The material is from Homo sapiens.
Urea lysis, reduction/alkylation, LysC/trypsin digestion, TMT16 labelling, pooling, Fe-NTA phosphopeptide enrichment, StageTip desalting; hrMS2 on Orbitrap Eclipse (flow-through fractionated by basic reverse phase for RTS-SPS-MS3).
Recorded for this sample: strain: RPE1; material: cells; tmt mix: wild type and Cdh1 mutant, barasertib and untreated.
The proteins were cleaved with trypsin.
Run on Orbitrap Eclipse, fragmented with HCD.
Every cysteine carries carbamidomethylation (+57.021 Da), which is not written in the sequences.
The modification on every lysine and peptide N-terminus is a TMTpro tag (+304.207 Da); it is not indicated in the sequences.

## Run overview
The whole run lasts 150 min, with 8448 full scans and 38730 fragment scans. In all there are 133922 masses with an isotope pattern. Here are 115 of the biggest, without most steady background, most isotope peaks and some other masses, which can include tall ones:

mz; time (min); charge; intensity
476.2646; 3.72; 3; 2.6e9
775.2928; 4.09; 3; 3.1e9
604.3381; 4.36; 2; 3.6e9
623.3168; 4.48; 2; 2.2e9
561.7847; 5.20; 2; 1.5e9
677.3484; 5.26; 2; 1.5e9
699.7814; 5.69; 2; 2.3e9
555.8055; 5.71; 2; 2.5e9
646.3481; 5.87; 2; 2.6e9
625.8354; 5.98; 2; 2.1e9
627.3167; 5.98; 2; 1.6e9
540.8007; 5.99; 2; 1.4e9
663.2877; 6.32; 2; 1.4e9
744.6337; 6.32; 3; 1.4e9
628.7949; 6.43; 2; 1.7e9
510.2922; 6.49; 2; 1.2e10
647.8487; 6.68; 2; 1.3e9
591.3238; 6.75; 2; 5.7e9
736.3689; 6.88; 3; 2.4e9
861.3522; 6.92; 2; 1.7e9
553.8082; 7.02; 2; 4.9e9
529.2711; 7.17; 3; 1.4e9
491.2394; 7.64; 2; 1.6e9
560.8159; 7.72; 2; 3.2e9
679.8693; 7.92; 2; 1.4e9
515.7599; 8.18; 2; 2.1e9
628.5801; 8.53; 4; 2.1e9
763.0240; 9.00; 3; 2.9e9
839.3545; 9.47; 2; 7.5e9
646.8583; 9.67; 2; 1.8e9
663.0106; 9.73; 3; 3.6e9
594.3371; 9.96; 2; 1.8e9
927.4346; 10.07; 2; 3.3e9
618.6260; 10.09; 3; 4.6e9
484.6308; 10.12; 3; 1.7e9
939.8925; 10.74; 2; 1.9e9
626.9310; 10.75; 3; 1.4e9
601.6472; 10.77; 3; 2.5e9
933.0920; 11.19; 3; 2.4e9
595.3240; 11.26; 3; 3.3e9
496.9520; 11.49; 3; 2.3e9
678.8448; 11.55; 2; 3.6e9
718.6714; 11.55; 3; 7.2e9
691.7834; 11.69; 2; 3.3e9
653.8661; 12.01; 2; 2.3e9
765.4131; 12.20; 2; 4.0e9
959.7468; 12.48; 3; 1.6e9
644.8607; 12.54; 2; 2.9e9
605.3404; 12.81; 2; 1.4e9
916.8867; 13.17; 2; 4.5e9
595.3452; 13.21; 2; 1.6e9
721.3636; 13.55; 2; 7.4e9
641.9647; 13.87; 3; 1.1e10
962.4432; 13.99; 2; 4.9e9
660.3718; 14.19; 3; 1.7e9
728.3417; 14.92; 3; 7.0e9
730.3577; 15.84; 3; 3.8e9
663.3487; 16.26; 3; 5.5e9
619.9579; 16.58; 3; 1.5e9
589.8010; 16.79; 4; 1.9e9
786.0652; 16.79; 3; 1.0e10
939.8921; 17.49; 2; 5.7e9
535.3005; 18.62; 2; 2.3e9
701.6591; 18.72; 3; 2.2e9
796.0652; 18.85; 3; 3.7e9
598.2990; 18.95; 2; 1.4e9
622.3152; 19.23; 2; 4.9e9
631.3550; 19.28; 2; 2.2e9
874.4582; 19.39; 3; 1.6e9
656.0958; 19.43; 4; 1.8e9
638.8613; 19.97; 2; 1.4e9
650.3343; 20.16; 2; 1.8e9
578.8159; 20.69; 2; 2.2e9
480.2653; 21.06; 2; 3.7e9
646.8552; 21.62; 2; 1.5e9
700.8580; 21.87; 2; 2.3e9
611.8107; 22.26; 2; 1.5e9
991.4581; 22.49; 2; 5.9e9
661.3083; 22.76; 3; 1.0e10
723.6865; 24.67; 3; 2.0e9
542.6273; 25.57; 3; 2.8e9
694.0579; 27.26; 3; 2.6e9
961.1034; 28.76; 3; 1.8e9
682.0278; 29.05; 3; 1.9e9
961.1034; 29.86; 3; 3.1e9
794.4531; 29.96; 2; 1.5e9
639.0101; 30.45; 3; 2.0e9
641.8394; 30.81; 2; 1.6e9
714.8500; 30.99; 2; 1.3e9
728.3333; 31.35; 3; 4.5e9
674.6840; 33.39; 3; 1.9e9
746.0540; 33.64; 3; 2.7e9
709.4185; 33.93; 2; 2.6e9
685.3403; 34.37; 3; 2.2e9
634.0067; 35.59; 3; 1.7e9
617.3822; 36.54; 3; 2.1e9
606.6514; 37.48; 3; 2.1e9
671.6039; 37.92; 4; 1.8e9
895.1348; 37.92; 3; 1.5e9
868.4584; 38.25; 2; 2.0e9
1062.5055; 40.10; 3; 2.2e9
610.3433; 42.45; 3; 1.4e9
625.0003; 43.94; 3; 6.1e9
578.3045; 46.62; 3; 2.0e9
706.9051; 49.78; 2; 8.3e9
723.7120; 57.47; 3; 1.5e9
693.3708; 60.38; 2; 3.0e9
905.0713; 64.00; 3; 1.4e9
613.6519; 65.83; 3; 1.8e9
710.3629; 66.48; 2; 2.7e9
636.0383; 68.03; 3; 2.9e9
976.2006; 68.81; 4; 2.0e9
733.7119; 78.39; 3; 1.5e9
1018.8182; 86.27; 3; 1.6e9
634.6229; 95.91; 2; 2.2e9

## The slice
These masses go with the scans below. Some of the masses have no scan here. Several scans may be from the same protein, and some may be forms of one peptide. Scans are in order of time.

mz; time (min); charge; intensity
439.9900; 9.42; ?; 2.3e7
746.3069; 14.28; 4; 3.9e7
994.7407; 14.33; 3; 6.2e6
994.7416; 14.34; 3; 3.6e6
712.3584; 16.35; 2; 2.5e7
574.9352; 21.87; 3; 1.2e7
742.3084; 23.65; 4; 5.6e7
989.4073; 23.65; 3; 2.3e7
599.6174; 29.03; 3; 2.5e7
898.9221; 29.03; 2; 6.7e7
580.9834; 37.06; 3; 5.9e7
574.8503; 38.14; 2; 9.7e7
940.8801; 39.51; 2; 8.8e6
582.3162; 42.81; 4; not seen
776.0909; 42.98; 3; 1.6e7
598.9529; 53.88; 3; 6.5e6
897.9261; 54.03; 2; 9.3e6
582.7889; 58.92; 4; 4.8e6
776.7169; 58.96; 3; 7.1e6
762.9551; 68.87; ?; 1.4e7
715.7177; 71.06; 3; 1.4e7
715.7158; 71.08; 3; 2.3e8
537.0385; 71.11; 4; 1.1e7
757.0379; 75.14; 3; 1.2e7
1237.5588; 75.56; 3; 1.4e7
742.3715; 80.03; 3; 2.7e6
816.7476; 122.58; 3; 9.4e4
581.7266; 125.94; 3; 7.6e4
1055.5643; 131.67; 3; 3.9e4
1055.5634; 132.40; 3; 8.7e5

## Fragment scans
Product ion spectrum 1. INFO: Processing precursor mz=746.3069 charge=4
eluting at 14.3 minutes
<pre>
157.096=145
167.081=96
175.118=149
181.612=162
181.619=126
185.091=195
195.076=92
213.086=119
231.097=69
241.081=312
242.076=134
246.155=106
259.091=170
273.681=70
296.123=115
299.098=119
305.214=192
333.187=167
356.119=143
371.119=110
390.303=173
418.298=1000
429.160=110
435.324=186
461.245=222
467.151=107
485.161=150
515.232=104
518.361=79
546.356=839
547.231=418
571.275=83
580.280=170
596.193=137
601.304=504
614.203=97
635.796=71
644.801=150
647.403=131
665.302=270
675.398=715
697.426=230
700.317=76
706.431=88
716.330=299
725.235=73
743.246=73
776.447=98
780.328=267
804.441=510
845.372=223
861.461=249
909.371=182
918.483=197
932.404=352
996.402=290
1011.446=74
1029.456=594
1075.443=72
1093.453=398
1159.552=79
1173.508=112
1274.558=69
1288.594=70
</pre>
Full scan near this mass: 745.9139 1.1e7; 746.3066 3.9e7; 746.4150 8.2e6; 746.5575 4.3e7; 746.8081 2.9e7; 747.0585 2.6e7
Possible identities:
1. LQEEGGGS(+79.97)DEEETGSPSEDGM(+15.99)QSAR (95%)
Fragment matches: 175.118 -> y1; 246.155 -> y2; 333.187 -> y3; 461.245 -> y4; 665.302 -> y6; 780.328 -> y7; 909.371 -> y8; 996.402 -> y9; 1093.453 -> y10; 547.231 -> y10^2; 418.298 -> b1; 546.356 -> b2; 675.398 -> b3; 804.441 -> b4; 861.461 -> b5; 918.483 -> b6; 601.304 -> y6-CH4SO; 716.330 -> y7-CH4SO; 845.372 -> y8-CH4SO; 932.404 -> y9-CH4SO; 1029.456 -> y10-CH4SO; 1075.443 -> y10-H2O; 515.232 -> y10-CH4SO^2; 1173.508 -> y12-CH4SO; 1274.558 -> y13-CH4SO; 1159.552 -> b9-H3PO4; 1288.594 -> b10-H3PO4; 390.303 -> a1; 518.361 -> a2; 647.403 -> a3; 776.447 -> a4; 157.096 -> internal SP-CO; 167.081 -> internal SP-H2O; 185.091 -> internal SP; 213.086 -> internal ET-H2O; 231.097 -> internal ET; 241.081 -> internal EE-H2O; 259.091 -> internal EE; 429.160 -> internal PSED; 305.214 -> whole tag

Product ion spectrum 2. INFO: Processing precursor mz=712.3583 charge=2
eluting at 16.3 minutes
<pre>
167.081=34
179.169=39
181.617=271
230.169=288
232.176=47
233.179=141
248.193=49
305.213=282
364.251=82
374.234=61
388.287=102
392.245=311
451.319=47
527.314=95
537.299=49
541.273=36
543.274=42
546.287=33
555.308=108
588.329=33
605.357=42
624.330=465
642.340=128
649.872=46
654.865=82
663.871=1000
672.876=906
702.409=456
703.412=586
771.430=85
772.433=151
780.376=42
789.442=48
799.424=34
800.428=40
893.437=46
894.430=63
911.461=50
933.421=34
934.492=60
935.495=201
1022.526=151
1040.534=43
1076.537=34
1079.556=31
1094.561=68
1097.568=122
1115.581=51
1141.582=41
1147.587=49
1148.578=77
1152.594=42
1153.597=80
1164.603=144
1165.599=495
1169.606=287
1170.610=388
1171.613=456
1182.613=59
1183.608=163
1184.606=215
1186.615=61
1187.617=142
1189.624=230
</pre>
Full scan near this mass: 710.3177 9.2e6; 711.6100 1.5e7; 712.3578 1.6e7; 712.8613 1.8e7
Possible identities: no peptide assigned

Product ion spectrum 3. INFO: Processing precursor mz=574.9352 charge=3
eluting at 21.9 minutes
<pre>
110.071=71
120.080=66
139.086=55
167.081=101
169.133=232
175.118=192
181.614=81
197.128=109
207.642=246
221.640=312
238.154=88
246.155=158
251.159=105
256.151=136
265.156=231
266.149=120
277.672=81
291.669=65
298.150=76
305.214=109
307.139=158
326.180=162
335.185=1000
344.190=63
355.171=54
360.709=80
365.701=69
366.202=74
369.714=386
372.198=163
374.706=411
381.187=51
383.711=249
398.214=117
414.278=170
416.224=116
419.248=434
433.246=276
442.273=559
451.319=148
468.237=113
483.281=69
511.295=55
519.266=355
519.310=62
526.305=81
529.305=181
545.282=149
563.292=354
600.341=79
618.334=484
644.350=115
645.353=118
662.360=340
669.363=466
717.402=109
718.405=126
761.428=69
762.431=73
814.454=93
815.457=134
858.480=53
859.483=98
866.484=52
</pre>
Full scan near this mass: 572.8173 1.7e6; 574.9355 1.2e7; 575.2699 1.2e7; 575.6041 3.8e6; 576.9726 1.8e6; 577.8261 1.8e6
Possible identities:
1. HSAS(+79.97)PVVFTS(+79.97)AR (65%)
2. HSAS(+79.97)PVVFT(+79.97)SAR (30%)
The fragments leave the site open.
Fragment matches (top candidate): 175.118 -> y1; 246.155 -> y2; 442.273 -> b1; 221.640 -> b1^2; 529.305 -> b2; 265.156 -> b2^2; 600.341 -> b3; 416.224 -> y4-H3PO4; 563.292 -> y5-H3PO4; 662.360 -> y6-H3PO4; 761.428 -> y7-H3PO4; 858.480 -> y8-H3PO4; 511.295 -> b2-H2O; 256.151 -> b2-H2O^2; 291.669 -> b3-H2O^2; 669.363 -> b4-H3PO4; 335.185 -> b4-H3PO4^2; 383.711 -> b5-H3PO4^2; 433.246 -> b6-H3PO4^2; 414.278 -> a1; 169.133 -> internal PV-CO; 197.128 -> internal PV; 110.071 -> immonium H; 120.080 -> immonium F; 305.214 -> whole tag

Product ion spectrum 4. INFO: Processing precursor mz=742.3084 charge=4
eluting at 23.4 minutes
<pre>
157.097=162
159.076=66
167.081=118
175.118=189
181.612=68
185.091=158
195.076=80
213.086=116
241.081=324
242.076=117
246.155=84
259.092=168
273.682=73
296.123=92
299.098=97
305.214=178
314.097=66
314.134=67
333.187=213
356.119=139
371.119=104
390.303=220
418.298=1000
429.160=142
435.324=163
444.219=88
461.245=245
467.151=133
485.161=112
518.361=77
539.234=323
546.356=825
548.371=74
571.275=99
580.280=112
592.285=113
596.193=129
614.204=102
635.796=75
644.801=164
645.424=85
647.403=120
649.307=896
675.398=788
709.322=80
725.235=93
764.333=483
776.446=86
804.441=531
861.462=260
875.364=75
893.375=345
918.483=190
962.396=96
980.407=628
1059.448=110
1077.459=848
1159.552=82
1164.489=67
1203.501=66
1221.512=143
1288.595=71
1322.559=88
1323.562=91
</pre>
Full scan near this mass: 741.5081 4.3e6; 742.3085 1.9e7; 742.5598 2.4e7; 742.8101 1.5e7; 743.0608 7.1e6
Relative to scan 1, the neutral mass is about 15.99 Da lighter. Recurring here: scan 1's b3, b4, b5, b6, y1, y2, y3 and y4. Moved by the same mass: that scan's y6 to 649.307, y7 to 764.333, y8 to 893.375, y9 to 980.407, y10 to 1077.459.
Possible identities:
1. LQEEGGGS(+79.97)DEEETGSPSEDGMQSAR (99%)
Fragment matches: 175.118 -> y1; 246.155 -> y2; 333.187 -> y3; 461.245 -> y4; 592.285 -> y5; 649.307 -> y6; 764.333 -> y7; 893.375 -> y8; 980.407 -> y9; 1077.459 -> y10; 539.234 -> y10^2; 1164.489 -> y11; 1221.512 -> y12; 1322.559 -> y13; 418.298 -> b1; 546.356 -> b2; 675.398 -> b3; 804.441 -> b4; 861.462 -> b5; 918.483 -> b6; 444.219 -> y4-NH3; 875.364 -> y8-H2O; 962.396 -> y9-H2O; 1059.448 -> y10-H2O; 1203.501 -> y12-H2O; 1159.552 -> b9-H3PO4; 1288.595 -> b10-H3PO4; 390.303 -> a1; 518.361 -> a2; 647.403 -> a3; 776.446 -> a4; 157.097 -> internal SP-CO; 159.076 -> internal TG; 167.081 -> internal SP-H2O; 185.091 -> internal SP; 241.081 -> internal EE-H2O; 259.092 -> internal EE; 296.123 -> internal PSE-H2O; 314.134 -> internal PSE; 429.160 -> internal PSED; 305.214 -> whole tag; 1323.562 -> y13+i

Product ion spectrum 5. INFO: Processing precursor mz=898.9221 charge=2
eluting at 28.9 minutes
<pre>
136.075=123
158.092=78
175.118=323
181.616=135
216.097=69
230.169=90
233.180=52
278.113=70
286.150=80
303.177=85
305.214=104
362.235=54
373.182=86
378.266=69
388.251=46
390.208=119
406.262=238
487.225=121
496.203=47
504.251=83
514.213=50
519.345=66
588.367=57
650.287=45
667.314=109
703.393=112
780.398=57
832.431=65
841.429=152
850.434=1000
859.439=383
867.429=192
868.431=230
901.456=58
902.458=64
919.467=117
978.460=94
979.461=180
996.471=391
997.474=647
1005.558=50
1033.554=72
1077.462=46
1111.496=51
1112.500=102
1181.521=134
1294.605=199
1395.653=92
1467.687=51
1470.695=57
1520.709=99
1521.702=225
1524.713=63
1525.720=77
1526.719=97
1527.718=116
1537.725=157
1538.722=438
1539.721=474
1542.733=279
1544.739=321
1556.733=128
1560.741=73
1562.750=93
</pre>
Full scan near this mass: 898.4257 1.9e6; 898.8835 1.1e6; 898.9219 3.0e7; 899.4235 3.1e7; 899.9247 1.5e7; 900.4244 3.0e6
Possible identities:
1. TLS(+79.97)DESIYNSQR (99%)
Fragment matches: 175.118 -> y1; 303.177 -> y2; 390.208 -> y3; 504.251 -> y4; 667.314 -> y5; 780.398 -> y6; 867.429 -> y7; 996.471 -> y8; 1111.496 -> y9; 406.262 -> b1; 519.345 -> b2; 158.092 -> y1-NH3; 286.150 -> y2-NH3; 373.182 -> y3-NH3; 487.225 -> y4-NH3; 650.287 -> y5-NH3; 978.460 -> y8-H2O; 588.367 -> b3-H3PO4; 703.393 -> b4-H3PO4; 832.431 -> b5-H3PO4; 919.467 -> b6-H3PO4; 378.266 -> a1; 136.075 -> immonium Y; 305.214 -> whole tag

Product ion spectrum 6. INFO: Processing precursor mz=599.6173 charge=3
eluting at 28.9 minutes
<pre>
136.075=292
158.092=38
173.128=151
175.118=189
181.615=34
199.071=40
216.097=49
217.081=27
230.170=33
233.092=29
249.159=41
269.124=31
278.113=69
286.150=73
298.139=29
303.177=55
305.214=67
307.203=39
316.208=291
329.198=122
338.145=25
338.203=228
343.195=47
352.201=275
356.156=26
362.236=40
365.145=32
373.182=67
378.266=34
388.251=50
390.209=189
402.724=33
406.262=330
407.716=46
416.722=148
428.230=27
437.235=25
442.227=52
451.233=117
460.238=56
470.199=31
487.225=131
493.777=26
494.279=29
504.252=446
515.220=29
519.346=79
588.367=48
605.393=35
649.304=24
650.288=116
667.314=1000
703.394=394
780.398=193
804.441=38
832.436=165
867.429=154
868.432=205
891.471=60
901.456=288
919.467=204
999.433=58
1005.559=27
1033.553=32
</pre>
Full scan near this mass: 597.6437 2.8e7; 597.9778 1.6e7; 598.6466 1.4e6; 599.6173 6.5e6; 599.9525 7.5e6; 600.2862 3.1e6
Same neutral mass as scan 5, at another charge and at about the same time. The peaks in common include that scan's b2, y1, y2, y3, y4, y5, y6 and y7.
Possible identities:
1. TLS(+79.97)DESIYNSQR (99%)
Fragment matches: 175.118 -> y1; 303.177 -> y2; 390.209 -> y3; 504.252 -> y4; 667.314 -> y5; 780.398 -> y6; 867.429 -> y7; 406.262 -> b1; 519.346 -> b2; 158.092 -> y1-NH3; 286.150 -> y2-NH3; 373.182 -> y3-NH3; 487.225 -> y4-NH3; 649.304 -> y5-H2O; 650.288 -> y5-NH3; 588.367 -> b3-H3PO4; 703.394 -> b4-H3PO4; 832.436 -> b5-H3PO4; 919.467 -> b6-H3PO4; 999.433 -> b6-H2O; 378.266 -> a1; 199.071 -> internal ES-H2O; 216.097 -> internal SQ; 217.081 -> internal ES; 278.113 -> internal YN; 365.145 -> internal YNS; 136.075 -> immonium Y; 305.214 -> whole tag

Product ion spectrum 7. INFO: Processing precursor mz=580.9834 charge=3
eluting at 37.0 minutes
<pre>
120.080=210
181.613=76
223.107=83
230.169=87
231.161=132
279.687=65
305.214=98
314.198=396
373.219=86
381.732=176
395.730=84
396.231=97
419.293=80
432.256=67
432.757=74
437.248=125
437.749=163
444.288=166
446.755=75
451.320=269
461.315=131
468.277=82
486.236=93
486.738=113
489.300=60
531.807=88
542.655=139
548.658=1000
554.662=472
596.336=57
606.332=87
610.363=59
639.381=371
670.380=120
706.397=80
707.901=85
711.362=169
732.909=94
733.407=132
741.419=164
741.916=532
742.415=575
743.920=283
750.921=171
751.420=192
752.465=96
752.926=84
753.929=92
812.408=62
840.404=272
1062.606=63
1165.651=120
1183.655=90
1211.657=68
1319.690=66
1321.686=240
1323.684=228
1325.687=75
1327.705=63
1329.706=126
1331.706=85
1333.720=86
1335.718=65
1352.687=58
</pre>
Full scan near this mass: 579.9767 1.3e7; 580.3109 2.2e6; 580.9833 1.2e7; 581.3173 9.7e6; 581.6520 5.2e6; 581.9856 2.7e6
Possible identities:
1. RPS(+79.97)YTLGMK (98%)
Fragment matches: 451.320 -> y1; 639.381 -> y3; 752.465 -> y4; 461.315 -> b1; 231.161 -> b1^2; 279.687 -> b2^2; 314.198 -> b3-H3PO4^2; 395.730 -> b4-H3PO4^2; 486.236 -> b5-H2O^2; 305.214 -> whole tag; 486.738 -> b5-H2O^2+i

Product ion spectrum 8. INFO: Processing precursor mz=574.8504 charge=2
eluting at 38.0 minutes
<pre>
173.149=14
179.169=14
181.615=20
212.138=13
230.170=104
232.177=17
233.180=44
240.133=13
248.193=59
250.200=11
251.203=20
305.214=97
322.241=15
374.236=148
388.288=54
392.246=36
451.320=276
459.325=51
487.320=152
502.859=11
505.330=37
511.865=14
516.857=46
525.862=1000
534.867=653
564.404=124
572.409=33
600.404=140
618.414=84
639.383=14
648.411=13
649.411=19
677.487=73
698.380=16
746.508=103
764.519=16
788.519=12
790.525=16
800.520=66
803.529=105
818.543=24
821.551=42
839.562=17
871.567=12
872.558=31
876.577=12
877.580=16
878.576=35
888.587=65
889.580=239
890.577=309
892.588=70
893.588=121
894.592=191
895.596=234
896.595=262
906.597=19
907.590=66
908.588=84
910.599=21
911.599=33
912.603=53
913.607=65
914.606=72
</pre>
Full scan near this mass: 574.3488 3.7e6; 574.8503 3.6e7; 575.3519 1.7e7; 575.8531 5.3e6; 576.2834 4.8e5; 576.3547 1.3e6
Possible identities: no confident match

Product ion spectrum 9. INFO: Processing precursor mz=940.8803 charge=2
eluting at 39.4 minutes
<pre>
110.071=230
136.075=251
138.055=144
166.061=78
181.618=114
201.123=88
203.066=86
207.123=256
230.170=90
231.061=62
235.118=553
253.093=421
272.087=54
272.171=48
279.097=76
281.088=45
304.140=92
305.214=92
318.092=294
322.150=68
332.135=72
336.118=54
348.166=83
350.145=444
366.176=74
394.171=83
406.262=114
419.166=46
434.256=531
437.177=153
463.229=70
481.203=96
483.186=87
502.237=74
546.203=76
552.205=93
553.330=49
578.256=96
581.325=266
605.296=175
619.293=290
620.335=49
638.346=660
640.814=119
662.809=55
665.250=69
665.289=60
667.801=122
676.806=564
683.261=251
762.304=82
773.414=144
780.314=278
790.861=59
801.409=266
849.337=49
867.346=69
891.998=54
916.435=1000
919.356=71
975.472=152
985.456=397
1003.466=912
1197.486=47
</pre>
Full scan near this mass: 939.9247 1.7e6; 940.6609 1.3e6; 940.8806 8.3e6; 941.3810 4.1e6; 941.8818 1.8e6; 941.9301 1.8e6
Possible identities:
1. EFGYDSPHDLDS(+79.97)D (99%)
Fragment matches: 434.256 -> b1; 581.325 -> b2; 638.346 -> b3; 801.409 -> b4; 916.435 -> b5; 1003.466 -> b6; 619.293 -> b8^2; 676.806 -> b9^2; 790.861 -> b11^2; 203.066 -> y2-H3PO4; 318.092 -> y3-H3PO4; 546.203 -> y5-H3PO4; 683.261 -> y6-H3PO4; 780.314 -> y7-H3PO4; 867.346 -> y8-H3PO4; 620.335 -> b3-H2O; 985.456 -> b6-H2O; 667.801 -> b9-H2O^2; 406.262 -> a1; 553.330 -> a2; 773.414 -> a4; 975.472 -> a6; 207.123 -> internal PH-CO; 235.118 -> internal PH; 253.093 -> internal HD; 279.097 -> internal YD; 304.140 -> internal SPH-H2O; 322.150 -> internal SPH; 336.118 -> internal GYD; 350.145 -> internal PHD; 366.176 -> internal HDL; 437.177 -> internal DSPH; 463.229 -> internal PHDL; 481.203 -> internal HDLD; 483.186 -> internal FGYD; 578.256 -> internal PHDLD; 110.071 -> immonium H; 136.075 -> immonium Y; 305.214 -> whole tag

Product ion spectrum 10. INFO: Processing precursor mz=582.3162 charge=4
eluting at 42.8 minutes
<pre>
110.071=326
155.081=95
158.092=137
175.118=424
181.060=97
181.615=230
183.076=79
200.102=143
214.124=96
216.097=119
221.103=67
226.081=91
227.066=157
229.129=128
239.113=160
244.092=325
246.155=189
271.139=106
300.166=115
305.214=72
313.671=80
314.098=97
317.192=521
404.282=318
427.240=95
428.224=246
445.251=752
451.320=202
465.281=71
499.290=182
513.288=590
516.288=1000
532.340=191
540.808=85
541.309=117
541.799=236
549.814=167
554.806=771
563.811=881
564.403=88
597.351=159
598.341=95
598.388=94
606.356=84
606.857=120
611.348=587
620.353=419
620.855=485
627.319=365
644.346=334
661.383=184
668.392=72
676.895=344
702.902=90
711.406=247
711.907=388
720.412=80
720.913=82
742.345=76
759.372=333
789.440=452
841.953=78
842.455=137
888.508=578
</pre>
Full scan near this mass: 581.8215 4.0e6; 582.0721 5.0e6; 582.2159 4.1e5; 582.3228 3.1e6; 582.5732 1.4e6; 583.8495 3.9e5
Possible identities:
1. VQEQVHTLLSQDQAQAAR (99%)
Fragment matches: 175.118 -> y1; 246.155 -> y2; 317.192 -> y3; 445.251 -> y4; 516.288 -> y5; 644.346 -> y6; 759.372 -> y7; 404.282 -> b1; 532.340 -> b2; 661.383 -> b3; 789.440 -> b4; 888.508 -> b5; 513.288 -> b6^2; 563.811 -> b7^2; 620.353 -> b8^2; 676.895 -> b9^2; 720.412 -> b10^2; 841.953 -> b12^2; 158.092 -> y1-NH3; 229.129 -> y2-NH3; 300.166 -> y3-NH3; 427.240 -> y4-H2O; 428.224 -> y4-NH3; 627.319 -> y6-NH3; 742.345 -> y7-NH3; 554.806 -> b7-H2O^2; 611.348 -> b8-H2O^2; 711.406 -> b10-H2O^2; 200.102 -> internal QA; 216.097 -> internal SQ; 221.103 -> internal HT-H2O; 239.113 -> internal HT; 244.092 -> internal QD; 271.139 -> internal AQA; 465.281 -> internal HTLL; 110.071 -> immonium H; 305.214 -> whole tag; 620.855 -> b8^2+i; 711.907 -> b10-H2O^2+i; 720.913 -> b10^2+i; 842.455 -> b12^2+i

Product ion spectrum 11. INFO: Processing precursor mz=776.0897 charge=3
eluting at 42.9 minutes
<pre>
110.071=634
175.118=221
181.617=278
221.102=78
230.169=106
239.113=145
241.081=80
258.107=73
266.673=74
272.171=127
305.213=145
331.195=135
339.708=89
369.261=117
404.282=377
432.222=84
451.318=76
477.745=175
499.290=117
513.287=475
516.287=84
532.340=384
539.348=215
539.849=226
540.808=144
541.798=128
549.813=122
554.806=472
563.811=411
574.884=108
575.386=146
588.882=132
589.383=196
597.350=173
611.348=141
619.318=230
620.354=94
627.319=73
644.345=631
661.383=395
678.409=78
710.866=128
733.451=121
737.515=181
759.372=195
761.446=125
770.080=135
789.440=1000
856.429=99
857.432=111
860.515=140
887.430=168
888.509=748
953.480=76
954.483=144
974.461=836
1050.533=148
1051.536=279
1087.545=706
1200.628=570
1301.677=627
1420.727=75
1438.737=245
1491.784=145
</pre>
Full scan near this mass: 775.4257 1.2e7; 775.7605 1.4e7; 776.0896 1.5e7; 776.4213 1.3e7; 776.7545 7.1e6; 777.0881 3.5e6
Same neutral mass as scan 10, in a different charge state and at about the same time. The peaks in common include that scan's b5, b6^2, b7^2, b8^2, y1, y5, y6 and y7.
Possible identities:
1. VQEQVHTLLSQDQAQAAR (90%)
Fragment matches: 175.118 -> y1; 516.287 -> y5; 644.345 -> y6; 759.372 -> y7; 887.430 -> y8; 974.461 -> y9; 1087.545 -> y10; 1200.628 -> y11; 1301.677 -> y12; 1438.737 -> y13; 404.282 -> b1; 532.340 -> b2; 661.383 -> b3; 789.440 -> b4; 888.509 -> b5; 513.287 -> b6^2; 563.811 -> b7^2; 620.354 -> b8^2; 627.319 -> y6-NH3; 1420.727 -> y13-H2O; 710.866 -> y13-H2O^2; 953.480 -> y17-NH3^2; 554.806 -> b7-H2O^2; 611.348 -> b8-H2O^2; 761.446 -> a4; 860.515 -> a5; 770.080 -> precursor-H2O^3; 221.102 -> internal HT-H2O; 239.113 -> internal HT; 258.107 -> internal QE; 110.071 -> immonium H; 305.213 -> whole tag

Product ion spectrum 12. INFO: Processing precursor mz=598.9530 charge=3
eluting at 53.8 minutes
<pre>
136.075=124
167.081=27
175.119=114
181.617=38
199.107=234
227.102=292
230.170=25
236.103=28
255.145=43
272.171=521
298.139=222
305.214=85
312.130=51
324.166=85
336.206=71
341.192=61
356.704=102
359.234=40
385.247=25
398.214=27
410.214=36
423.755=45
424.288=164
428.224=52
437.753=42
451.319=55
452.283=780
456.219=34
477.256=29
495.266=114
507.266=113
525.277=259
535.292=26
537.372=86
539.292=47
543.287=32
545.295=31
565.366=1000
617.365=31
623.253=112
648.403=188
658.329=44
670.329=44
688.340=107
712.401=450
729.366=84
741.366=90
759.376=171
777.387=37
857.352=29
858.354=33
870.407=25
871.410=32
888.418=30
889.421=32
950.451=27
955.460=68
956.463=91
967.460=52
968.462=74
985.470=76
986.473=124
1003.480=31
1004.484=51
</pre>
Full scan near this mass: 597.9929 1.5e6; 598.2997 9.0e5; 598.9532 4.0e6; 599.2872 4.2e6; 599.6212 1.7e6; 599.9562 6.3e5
Possible identities:
1. FLM(+15.99)PEAYPSS(+79.97)PR (98%)
Fragment matches: 175.119 -> y1; 272.171 -> y2; 623.253 -> y5; 312.130 -> y5^2; 857.352 -> y7; 452.283 -> b1; 565.366 -> b2; 712.401 -> b3; 255.145 -> y2-NH3; 341.192 -> y3-H3PO4; 428.224 -> y4-H3PO4; 525.277 -> y5-H3PO4; 688.340 -> y6-H3PO4; 759.376 -> y7-H3PO4; 888.418 -> y8-H3PO4; 985.470 -> y9-H3PO4; 648.403 -> b3-CH4SO; 424.288 -> a1; 537.372 -> a2; 199.107 -> internal PE-CO; 227.102 -> internal PE; 298.139 -> internal PEA; 136.075 -> immonium Y; 305.214 -> whole tag; 889.421 -> y8-H3PO4+i

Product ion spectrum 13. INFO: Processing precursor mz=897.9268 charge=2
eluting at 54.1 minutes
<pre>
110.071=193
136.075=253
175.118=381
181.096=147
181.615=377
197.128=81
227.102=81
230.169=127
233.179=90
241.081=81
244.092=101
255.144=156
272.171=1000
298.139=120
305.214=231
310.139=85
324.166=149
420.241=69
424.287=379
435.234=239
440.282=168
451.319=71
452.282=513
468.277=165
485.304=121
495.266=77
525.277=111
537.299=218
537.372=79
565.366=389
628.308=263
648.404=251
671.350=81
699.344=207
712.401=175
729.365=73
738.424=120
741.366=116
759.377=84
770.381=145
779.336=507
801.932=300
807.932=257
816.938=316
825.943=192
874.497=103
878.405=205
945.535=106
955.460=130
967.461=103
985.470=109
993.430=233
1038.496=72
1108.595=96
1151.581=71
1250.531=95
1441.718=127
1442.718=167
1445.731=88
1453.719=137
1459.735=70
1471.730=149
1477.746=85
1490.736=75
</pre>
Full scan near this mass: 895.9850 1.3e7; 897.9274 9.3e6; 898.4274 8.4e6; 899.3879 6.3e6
Same neutral mass as scan 12, in a different charge state and at about the same time. The peaks in common include scan 12's b1, b2, b3, y1 and y2.
Possible identities:
1. FLM(+15.99)PEAYPSS(+79.97)PR (90%)
2. FLM(+15.99)PEAYPS(+79.97)SPR (10%)
The fragments leave the site open.
Fragment matches (top candidate): 175.118 -> y1; 272.171 -> y2; 452.282 -> b1; 565.366 -> b2; 712.401 -> b3; 255.144 -> y2-NH3; 525.277 -> y5-H3PO4; 759.377 -> y7-H3PO4; 985.470 -> y9-H3PO4; 648.404 -> b3-CH4SO; 874.497 -> b5-CH4SO; 945.535 -> b6-CH4SO; 1108.595 -> b7-CH4SO; 424.287 -> a1; 537.372 -> a2; 298.139 -> internal PEA; 136.075 -> immonium Y; 305.214 -> whole tag

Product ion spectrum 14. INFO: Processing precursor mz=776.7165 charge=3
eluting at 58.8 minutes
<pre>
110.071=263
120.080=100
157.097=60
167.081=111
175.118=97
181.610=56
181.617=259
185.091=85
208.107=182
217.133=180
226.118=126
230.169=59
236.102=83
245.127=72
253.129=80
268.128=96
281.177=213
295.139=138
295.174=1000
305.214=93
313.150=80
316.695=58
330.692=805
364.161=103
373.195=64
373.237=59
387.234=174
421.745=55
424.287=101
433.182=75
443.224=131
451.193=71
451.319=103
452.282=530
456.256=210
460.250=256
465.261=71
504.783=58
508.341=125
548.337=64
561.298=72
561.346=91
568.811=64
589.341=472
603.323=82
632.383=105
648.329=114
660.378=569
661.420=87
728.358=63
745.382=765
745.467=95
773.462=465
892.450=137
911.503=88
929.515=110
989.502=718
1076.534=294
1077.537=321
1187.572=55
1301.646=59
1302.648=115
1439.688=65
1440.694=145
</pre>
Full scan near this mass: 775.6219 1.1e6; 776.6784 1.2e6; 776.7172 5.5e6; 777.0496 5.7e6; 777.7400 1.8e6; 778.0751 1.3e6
Possible identities:
1. FHALS(+79.97)SPQSPFPSTPTSR (70%)
2. FHALSS(+79.97)PQSPFPSTPTSR (30%)
The fragments leave the site open.
Fragment matches (top candidate): 175.118 -> y1; 460.250 -> y4; 561.298 -> y5; 648.329 -> y6; 745.382 -> y7; 373.195 -> y7^2; 892.450 -> y8; 989.502 -> y9; 1076.534 -> y10; 1301.646 -> y12; 452.282 -> b1; 589.341 -> b2; 295.174 -> b2^2; 660.378 -> b3; 330.692 -> b3^2; 773.462 -> b4; 387.234 -> b4^2; 245.127 -> y2-NH3; 443.224 -> y4-NH3; 728.358 -> y7-NH3; 1187.572 -> y11-NH3; 421.745 -> b5-H3PO4^2; 929.515 -> b6-H3PO4; 465.261 -> b6-H3PO4^2; 424.287 -> a1; 561.346 -> a2; 632.383 -> a3; 745.467 -> a4; 157.097 -> internal SP-CO; 167.081 -> internal SP-H2O; 185.091 -> internal SP; 226.118 -> internal PQ; 295.139 -> internal SPQ-H2O; 313.150 -> internal SPQ; 110.071 -> immonium H; 120.080 -> immonium F; 305.214 -> whole tag; 1077.537 -> y10+i

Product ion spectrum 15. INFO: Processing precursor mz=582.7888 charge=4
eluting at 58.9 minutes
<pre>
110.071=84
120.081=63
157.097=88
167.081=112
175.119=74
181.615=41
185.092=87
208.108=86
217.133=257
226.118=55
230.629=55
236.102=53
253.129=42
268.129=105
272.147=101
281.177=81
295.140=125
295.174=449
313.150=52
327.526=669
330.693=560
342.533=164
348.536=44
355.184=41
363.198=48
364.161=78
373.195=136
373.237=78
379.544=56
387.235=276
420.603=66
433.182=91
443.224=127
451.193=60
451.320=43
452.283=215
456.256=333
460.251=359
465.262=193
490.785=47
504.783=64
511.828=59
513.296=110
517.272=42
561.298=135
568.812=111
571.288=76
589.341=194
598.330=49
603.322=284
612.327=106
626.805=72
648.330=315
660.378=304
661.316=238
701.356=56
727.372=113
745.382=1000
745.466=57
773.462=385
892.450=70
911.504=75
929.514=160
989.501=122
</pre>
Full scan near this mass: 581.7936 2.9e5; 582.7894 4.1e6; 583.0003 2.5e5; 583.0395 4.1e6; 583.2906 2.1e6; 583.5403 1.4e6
Possible identities:
1. FHALSS(+79.97)PQSPFPSTPTSR (85%)
2. FHALS(+79.97)SPQSPFPSTPTSR (10%)
The fragments leave the site open.
Fragment matches (top candidate): 175.119 -> y1; 363.198 -> y3; 460.251 -> y4; 230.629 -> y4^2; 561.298 -> y5; 648.330 -> y6; 745.382 -> y7; 373.195 -> y7^2; 892.450 -> y8; 989.501 -> y9; 452.283 -> b1; 589.341 -> b2; 295.174 -> b2^2; 660.378 -> b3; 330.693 -> b3^2; 773.462 -> b4; 387.235 -> b4^2; 626.805 -> b8^2; 443.224 -> y4-NH3; 272.147 -> y5-H2O^2; 727.372 -> y7-H2O; 929.514 -> b6-H3PO4; 465.262 -> b6-H3PO4^2; 661.316 -> b9-H2O^2; 745.466 -> a4; 157.097 -> internal SP-CO; 167.081 -> internal SP-H2O; 185.092 -> internal SP; 226.118 -> internal PQ; 295.140 -> internal PQS-H2O; 313.150 -> internal PQS; 110.071 -> immonium H; 120.081 -> immonium F

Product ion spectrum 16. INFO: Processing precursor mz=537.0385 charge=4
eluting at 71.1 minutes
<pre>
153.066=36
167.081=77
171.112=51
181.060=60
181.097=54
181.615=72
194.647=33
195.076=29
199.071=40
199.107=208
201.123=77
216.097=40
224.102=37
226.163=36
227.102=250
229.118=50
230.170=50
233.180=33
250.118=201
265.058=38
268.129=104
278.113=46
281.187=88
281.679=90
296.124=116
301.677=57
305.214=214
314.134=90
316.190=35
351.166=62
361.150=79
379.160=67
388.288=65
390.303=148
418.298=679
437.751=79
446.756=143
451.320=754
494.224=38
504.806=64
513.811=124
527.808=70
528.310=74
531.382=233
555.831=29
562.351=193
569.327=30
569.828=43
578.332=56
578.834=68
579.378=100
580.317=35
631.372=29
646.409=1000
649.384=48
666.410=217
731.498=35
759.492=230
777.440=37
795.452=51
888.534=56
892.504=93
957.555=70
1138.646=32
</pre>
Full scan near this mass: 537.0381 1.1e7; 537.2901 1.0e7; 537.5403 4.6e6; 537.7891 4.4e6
Possible identities:
1. LIDLES(+79.97)PTPESQK (95%)
Fragment matches: 451.320 -> y1; 226.163 -> y1^2; 579.378 -> y2; 666.410 -> y3; 795.452 -> y4; 892.504 -> y5; 446.756 -> y5^2; 418.298 -> b1; 531.382 -> b2; 646.409 -> b3; 759.492 -> b4; 888.534 -> b5; 562.351 -> y2-NH3; 281.679 -> y2-NH3^2; 649.384 -> y3-NH3; 777.440 -> y4-H2O; 437.751 -> y5-H2O^2; 580.317 -> y8-H3PO4^2; 957.555 -> b6-H3PO4; 390.303 -> a1; 731.498 -> a4; 171.112 -> internal PT-CO; 181.097 -> internal PT-H2O; 199.107 -> internal PT; 201.123 -> internal ID-CO; 216.097 -> internal SQ; 227.102 -> internal PE; 229.118 -> internal ID; 265.058 -> internal S(+79.97)P; 296.124 -> internal PES-H2O; 314.134 -> internal PES; 305.214 -> whole tag

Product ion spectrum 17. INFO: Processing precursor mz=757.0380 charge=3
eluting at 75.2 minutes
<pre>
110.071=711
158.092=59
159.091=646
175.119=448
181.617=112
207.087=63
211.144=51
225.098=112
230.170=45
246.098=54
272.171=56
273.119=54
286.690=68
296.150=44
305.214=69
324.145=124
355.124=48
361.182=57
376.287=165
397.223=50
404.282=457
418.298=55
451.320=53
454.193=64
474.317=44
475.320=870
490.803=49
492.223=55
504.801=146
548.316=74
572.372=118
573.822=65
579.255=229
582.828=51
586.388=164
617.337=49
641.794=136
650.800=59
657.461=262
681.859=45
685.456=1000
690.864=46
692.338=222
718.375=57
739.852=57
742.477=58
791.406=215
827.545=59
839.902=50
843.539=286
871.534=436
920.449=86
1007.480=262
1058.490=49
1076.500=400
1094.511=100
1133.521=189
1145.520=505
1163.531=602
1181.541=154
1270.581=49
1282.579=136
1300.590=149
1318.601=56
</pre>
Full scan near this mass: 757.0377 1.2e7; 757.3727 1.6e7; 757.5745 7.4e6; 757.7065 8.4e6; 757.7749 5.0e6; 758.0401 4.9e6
Possible identities:
1. VAPLWHSS(+79.97)SEVISMADR (90%)
2. VAPLWHS(+79.97)SSEVISMADR (5%)
The fragments leave the site open.
Fragment matches (top candidate): 175.119 -> y1; 361.182 -> y3; 492.223 -> y4; 579.255 -> y5; 692.338 -> y6; 791.406 -> y7; 920.449 -> y8; 1007.480 -> y9; 404.282 -> b1; 475.320 -> b2; 572.372 -> b3; 685.456 -> b4; 871.534 -> b5; 504.801 -> b6^2; 548.316 -> b7^2; 739.852 -> b10^2; 158.092 -> y1-NH3; 273.119 -> y2-NH3; 1076.500 -> y10-H3PO4; 1163.531 -> y11-H3PO4; 1300.590 -> y12-H3PO4; 650.800 -> y12-H3PO4^2; 582.828 -> b8-H3PO4^2; 690.864 -> b10-H3PO4^2; 376.287 -> a1; 657.461 -> a4; 843.539 -> a5; 207.087 -> internal HS-H2O; 211.144 -> internal PL; 225.098 -> internal HS; 296.150 -> internal WH-CO; 324.145 -> internal WH; 397.223 -> internal PLW; 110.071 -> immonium H; 159.091 -> immonium W; 305.214 -> whole tag

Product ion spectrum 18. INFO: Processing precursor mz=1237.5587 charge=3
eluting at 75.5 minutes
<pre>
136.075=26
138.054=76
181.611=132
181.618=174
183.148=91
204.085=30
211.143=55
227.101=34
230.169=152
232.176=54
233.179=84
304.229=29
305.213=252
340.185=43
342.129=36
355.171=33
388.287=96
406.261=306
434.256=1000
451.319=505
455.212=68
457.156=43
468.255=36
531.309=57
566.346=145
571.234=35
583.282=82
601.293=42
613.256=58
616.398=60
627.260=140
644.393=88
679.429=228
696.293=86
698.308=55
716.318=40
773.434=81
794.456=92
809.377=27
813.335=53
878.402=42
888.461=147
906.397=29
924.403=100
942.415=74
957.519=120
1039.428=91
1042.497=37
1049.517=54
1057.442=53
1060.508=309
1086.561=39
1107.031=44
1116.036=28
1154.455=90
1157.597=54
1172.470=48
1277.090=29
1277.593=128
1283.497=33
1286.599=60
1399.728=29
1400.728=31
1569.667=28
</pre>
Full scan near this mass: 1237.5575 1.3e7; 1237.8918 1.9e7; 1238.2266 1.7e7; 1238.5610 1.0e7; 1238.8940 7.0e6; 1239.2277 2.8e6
Possible identities:
1. EPLEDGDPEDDRT(+79.97)LDDDELAEYDLDK (99%)
Fragment matches: 451.319 -> y1; 566.346 -> y2; 679.429 -> y3; 794.456 -> y4; 957.519 -> y5; 1086.561 -> y6; 1157.597 -> y7; 1399.728 -> y9; 434.256 -> b1; 531.309 -> b2; 644.393 -> b3; 773.434 -> b4; 888.461 -> b5; 1060.508 -> b7; 1286.599 -> b9; 1277.090 -> y19-H3PO4^2; 1042.497 -> b7-H2O; 878.402 -> b13-H3PO4^2; 406.261 -> a1; 616.398 -> a3; 183.148 -> internal PL-CO; 211.143 -> internal PL; 227.101 -> internal PE; 340.185 -> internal PLE; 342.129 -> internal DPE; 455.212 -> internal PLED; 457.156 -> internal DPED; 613.256 -> internal PEDDR; 627.260 -> internal PLEDGD; 136.075 -> immonium Y; 305.213 -> whole tag; 1400.728 -> y9+i

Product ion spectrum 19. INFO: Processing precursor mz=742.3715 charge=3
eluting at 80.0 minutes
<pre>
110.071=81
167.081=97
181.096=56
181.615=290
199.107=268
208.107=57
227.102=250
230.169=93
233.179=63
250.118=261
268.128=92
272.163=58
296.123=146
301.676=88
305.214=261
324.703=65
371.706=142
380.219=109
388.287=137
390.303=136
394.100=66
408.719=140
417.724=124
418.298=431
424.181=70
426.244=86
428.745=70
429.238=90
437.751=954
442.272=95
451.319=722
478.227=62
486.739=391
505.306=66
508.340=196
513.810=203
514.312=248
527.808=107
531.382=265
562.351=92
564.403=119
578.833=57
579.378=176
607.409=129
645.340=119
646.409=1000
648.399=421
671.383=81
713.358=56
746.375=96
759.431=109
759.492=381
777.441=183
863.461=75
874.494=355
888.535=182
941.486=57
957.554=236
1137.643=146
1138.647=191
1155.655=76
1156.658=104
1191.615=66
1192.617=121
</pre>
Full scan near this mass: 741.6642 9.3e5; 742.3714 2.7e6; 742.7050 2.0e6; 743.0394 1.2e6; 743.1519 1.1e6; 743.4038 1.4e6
Relative to scan 16, this peptide measures about 79.97 Da heavier. Recurring here: scan 16's b1, b2, b3, b4, b5, y1 and y2. Moved by the same mass, divided by the ion's charge: that scan's y3 to 746.375, y5^2 to 486.739.
Possible identities:
1. LIDLES(+79.97)PTPES(+79.97)QK (98%)
Fragment matches: 451.319 -> y1; 579.378 -> y2; 746.375 -> y3; 486.739 -> y5^2; 418.298 -> b1; 531.382 -> b2; 646.409 -> b3; 759.492 -> b4; 888.535 -> b5; 562.351 -> y2-NH3; 648.399 -> y3-H3PO4; 324.703 -> y3-H3PO4^2; 777.441 -> y4-H3PO4; 874.494 -> y5-H3PO4; 437.751 -> y5-H3PO4^2; 478.227 -> y5-NH3^2; 957.554 -> b6-H3PO4; 1155.655 -> b8-H3PO4; 390.303 -> a1; 181.096 -> internal PT-H2O; 199.107 -> internal PT; 227.102 -> internal PE; 394.100 -> internal ES(+79.97)P; 305.214 -> whole tag; 1156.658 -> b8-H3PO4+i

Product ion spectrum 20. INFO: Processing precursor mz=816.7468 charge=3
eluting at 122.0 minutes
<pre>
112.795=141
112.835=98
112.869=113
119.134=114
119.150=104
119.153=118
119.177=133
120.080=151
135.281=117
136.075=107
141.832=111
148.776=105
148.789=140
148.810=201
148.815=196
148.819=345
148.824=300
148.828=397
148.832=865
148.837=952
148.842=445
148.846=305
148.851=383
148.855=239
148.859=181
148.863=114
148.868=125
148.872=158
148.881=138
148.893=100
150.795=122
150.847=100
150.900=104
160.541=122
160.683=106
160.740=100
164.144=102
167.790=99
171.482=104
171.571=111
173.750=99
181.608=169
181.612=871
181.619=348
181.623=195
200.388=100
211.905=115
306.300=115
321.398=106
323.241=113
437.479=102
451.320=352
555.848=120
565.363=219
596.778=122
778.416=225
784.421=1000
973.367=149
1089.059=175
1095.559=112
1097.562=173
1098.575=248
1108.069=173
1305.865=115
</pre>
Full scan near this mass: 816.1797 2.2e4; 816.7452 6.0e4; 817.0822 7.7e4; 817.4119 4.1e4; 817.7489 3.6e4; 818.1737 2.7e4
Possible identities: not identified

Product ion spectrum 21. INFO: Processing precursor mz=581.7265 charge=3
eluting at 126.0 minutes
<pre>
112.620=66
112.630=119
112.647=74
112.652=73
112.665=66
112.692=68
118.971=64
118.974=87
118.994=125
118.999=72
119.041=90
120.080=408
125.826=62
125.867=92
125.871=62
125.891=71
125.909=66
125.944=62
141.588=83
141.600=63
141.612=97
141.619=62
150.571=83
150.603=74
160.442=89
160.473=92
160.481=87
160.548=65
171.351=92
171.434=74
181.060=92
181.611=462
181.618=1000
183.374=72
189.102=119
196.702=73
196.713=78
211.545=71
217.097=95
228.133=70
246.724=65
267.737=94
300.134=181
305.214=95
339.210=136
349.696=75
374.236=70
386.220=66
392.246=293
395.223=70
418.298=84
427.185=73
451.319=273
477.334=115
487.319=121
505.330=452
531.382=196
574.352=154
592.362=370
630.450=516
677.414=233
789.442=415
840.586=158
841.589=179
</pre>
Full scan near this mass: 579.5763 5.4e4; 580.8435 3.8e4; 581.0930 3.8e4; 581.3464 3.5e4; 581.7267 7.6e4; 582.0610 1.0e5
Possible identities:
1. LLVPILLPEK (98%)
Fragment matches: 451.319 -> y1; 677.414 -> y3; 339.210 -> y3^2; 418.298 -> b1; 531.382 -> b2; 630.450 -> b3; 840.586 -> b5; 305.214 -> whole tag

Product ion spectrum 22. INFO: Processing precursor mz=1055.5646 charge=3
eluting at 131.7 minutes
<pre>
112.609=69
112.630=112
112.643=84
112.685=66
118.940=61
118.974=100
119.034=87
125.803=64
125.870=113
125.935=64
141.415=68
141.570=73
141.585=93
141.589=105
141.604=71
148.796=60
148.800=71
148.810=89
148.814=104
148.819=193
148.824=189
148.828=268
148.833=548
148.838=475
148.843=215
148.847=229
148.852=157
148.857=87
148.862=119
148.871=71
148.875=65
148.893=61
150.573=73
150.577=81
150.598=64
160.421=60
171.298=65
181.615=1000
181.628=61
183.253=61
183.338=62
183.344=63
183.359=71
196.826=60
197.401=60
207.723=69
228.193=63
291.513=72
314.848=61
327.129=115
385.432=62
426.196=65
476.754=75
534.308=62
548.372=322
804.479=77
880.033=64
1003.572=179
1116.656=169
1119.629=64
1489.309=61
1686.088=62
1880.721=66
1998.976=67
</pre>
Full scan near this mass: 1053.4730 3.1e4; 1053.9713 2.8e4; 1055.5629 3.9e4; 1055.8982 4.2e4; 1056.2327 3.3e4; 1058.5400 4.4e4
Possible identities:
1. ASLLDQALPNDVLFSSTY(+79.97)PSLPK (20%)
2. ASLLDQALPNDVLFSSTYPS(+79.97)LPK (15%)
3. ASLLDQALPNDVLFSS(+79.97)TYPSLPK (10%)
4. ASLLDQALPNDVLFS(+79.97)STYPSLPK (10%)
The fragments leave the site open.
Fragment matches (top candidate): 548.372 -> y2; 804.479 -> b5; 1003.572 -> b7; 1116.656 -> b8

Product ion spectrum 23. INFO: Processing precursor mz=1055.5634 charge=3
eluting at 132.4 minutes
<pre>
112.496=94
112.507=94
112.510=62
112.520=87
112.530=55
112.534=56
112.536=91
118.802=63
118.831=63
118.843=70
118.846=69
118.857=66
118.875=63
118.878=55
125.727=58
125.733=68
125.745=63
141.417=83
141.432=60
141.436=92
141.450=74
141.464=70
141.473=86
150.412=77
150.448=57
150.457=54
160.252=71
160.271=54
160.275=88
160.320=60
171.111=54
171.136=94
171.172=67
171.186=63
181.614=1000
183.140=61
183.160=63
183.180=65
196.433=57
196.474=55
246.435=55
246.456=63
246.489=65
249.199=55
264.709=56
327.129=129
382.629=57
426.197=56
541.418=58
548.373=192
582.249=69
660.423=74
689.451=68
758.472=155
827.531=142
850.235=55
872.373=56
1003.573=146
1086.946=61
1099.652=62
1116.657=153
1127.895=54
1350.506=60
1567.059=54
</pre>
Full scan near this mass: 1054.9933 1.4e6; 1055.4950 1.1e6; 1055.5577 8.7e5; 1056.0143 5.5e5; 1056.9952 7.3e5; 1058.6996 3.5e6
Possible identities:
1. ASLLDQALPNDVLFSSTYPS(+79.97)LPK (40%)
2. ASLLDQALPNDVLFSSTY(+79.97)PSLPK (5%)
The fragments leave the site open.
Fragment matches (top candidate): 548.373 -> y2; 689.451 -> b4; 1003.573 -> b7; 1116.657 -> b8; 827.531 -> y5-H3PO4; 1099.652 -> b8-NH3

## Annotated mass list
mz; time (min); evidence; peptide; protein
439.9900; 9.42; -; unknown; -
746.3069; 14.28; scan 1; LQEEGGGS(+79.97)DEEETGSPSEDGM(+15.99)QSAR; PWP1
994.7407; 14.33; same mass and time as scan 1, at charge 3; LQEEGGGS(+79.97)DEEETGSPSEDGM(+15.99)QSAR; PWP1
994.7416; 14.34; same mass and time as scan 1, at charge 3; LQEEGGGS(+79.97)DEEETGSPSEDGM(+15.99)QSAR; PWP1
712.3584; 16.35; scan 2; unknown; -
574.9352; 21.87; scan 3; HSAS(+79.97)PVVFTS(+79.97)AR (site uncertain); SIPA1L1
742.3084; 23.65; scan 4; LQEEGGGS(+79.97)DEEETGSPSEDGMQSAR; PWP1
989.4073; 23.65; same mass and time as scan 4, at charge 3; LQEEGGGS(+79.97)DEEETGSPSEDGMQSAR; PWP1
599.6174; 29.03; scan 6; TLS(+79.97)DESIYNSQR; SIPA1L1
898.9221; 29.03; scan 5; TLS(+79.97)DESIYNSQR; SIPA1L1
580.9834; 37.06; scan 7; RPS(+79.97)YTLGMK; SIPA1L1
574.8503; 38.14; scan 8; unknown; -
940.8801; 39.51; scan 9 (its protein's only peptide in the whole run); EFGYDSPHDLDS(+79.97)D; SLC7A6OS (rests on one peptide)
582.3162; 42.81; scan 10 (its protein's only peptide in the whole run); VQEQVHTLLSQDQAQAAR; CKAP4 (rests on one peptide)
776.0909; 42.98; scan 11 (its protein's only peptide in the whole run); VQEQVHTLLSQDQAQAAR; CKAP4 (rests on one peptide)
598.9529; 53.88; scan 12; FLM(+15.99)PEAYPSS(+79.97)PR; SIPA1L1
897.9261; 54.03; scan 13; FLM(+15.99)PEAYPSS(+79.97)PR (site uncertain); SIPA1L1
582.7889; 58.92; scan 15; FHALSS(+79.97)PQSPFPSTPTSR (site uncertain); SIPA1L1
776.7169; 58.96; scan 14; FHALS(+79.97)SPQSPFPSTPTSR (site uncertain); SIPA1L1
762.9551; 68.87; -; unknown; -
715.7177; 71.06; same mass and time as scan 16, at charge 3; LIDLES(+79.97)PTPESQK; SIPA1L1
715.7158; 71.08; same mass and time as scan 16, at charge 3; LIDLES(+79.97)PTPESQK; SIPA1L1
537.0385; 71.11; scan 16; LIDLES(+79.97)PTPESQK; SIPA1L1
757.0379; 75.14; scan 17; VAPLWHSS(+79.97)SEVISMADR (site uncertain); SIPA1L1
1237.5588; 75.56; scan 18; EPLEDGDPEDDRT(+79.97)LDDDELAEYDLDK; PWP1
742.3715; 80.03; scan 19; LIDLES(+79.97)PTPES(+79.97)QK; SIPA1L1
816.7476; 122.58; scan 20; unknown; -
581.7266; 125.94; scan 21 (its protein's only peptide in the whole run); LLVPILLPEK; MPDU1 (rests on one peptide)
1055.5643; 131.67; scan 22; ASLLDQALPNDVLFSSTY(+79.97)PSLPK (only a guess); SIPA1L1, if the peptide is right
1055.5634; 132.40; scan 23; ASLLDQALPNDVLFSSTYPS(+79.97)LPK (only a guess); SIPA1L1, if the peptide is right

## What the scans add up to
- Scans 1, 4 and 18: 2 peptides of Periodic tryptophan protein 1 homolog (PWP1, Q13610). These scans cover residues 43-67 and 74-99 of its 501 residues.
- Scans 3, 5, 6, 7, 12, 13, 14, 15, 16, 17 and 19: 7 peptides of Signal-induced proliferation-associated 1-like protein 1 (SIPA1L1, O43166). These scans cover residues 153-164, 1359-1375, 1430-1441, 1544-1556, 1560-1577, 1583-1594 and 1630-1638 of its 1804 residues. Scans 22 and 23 may belong here too.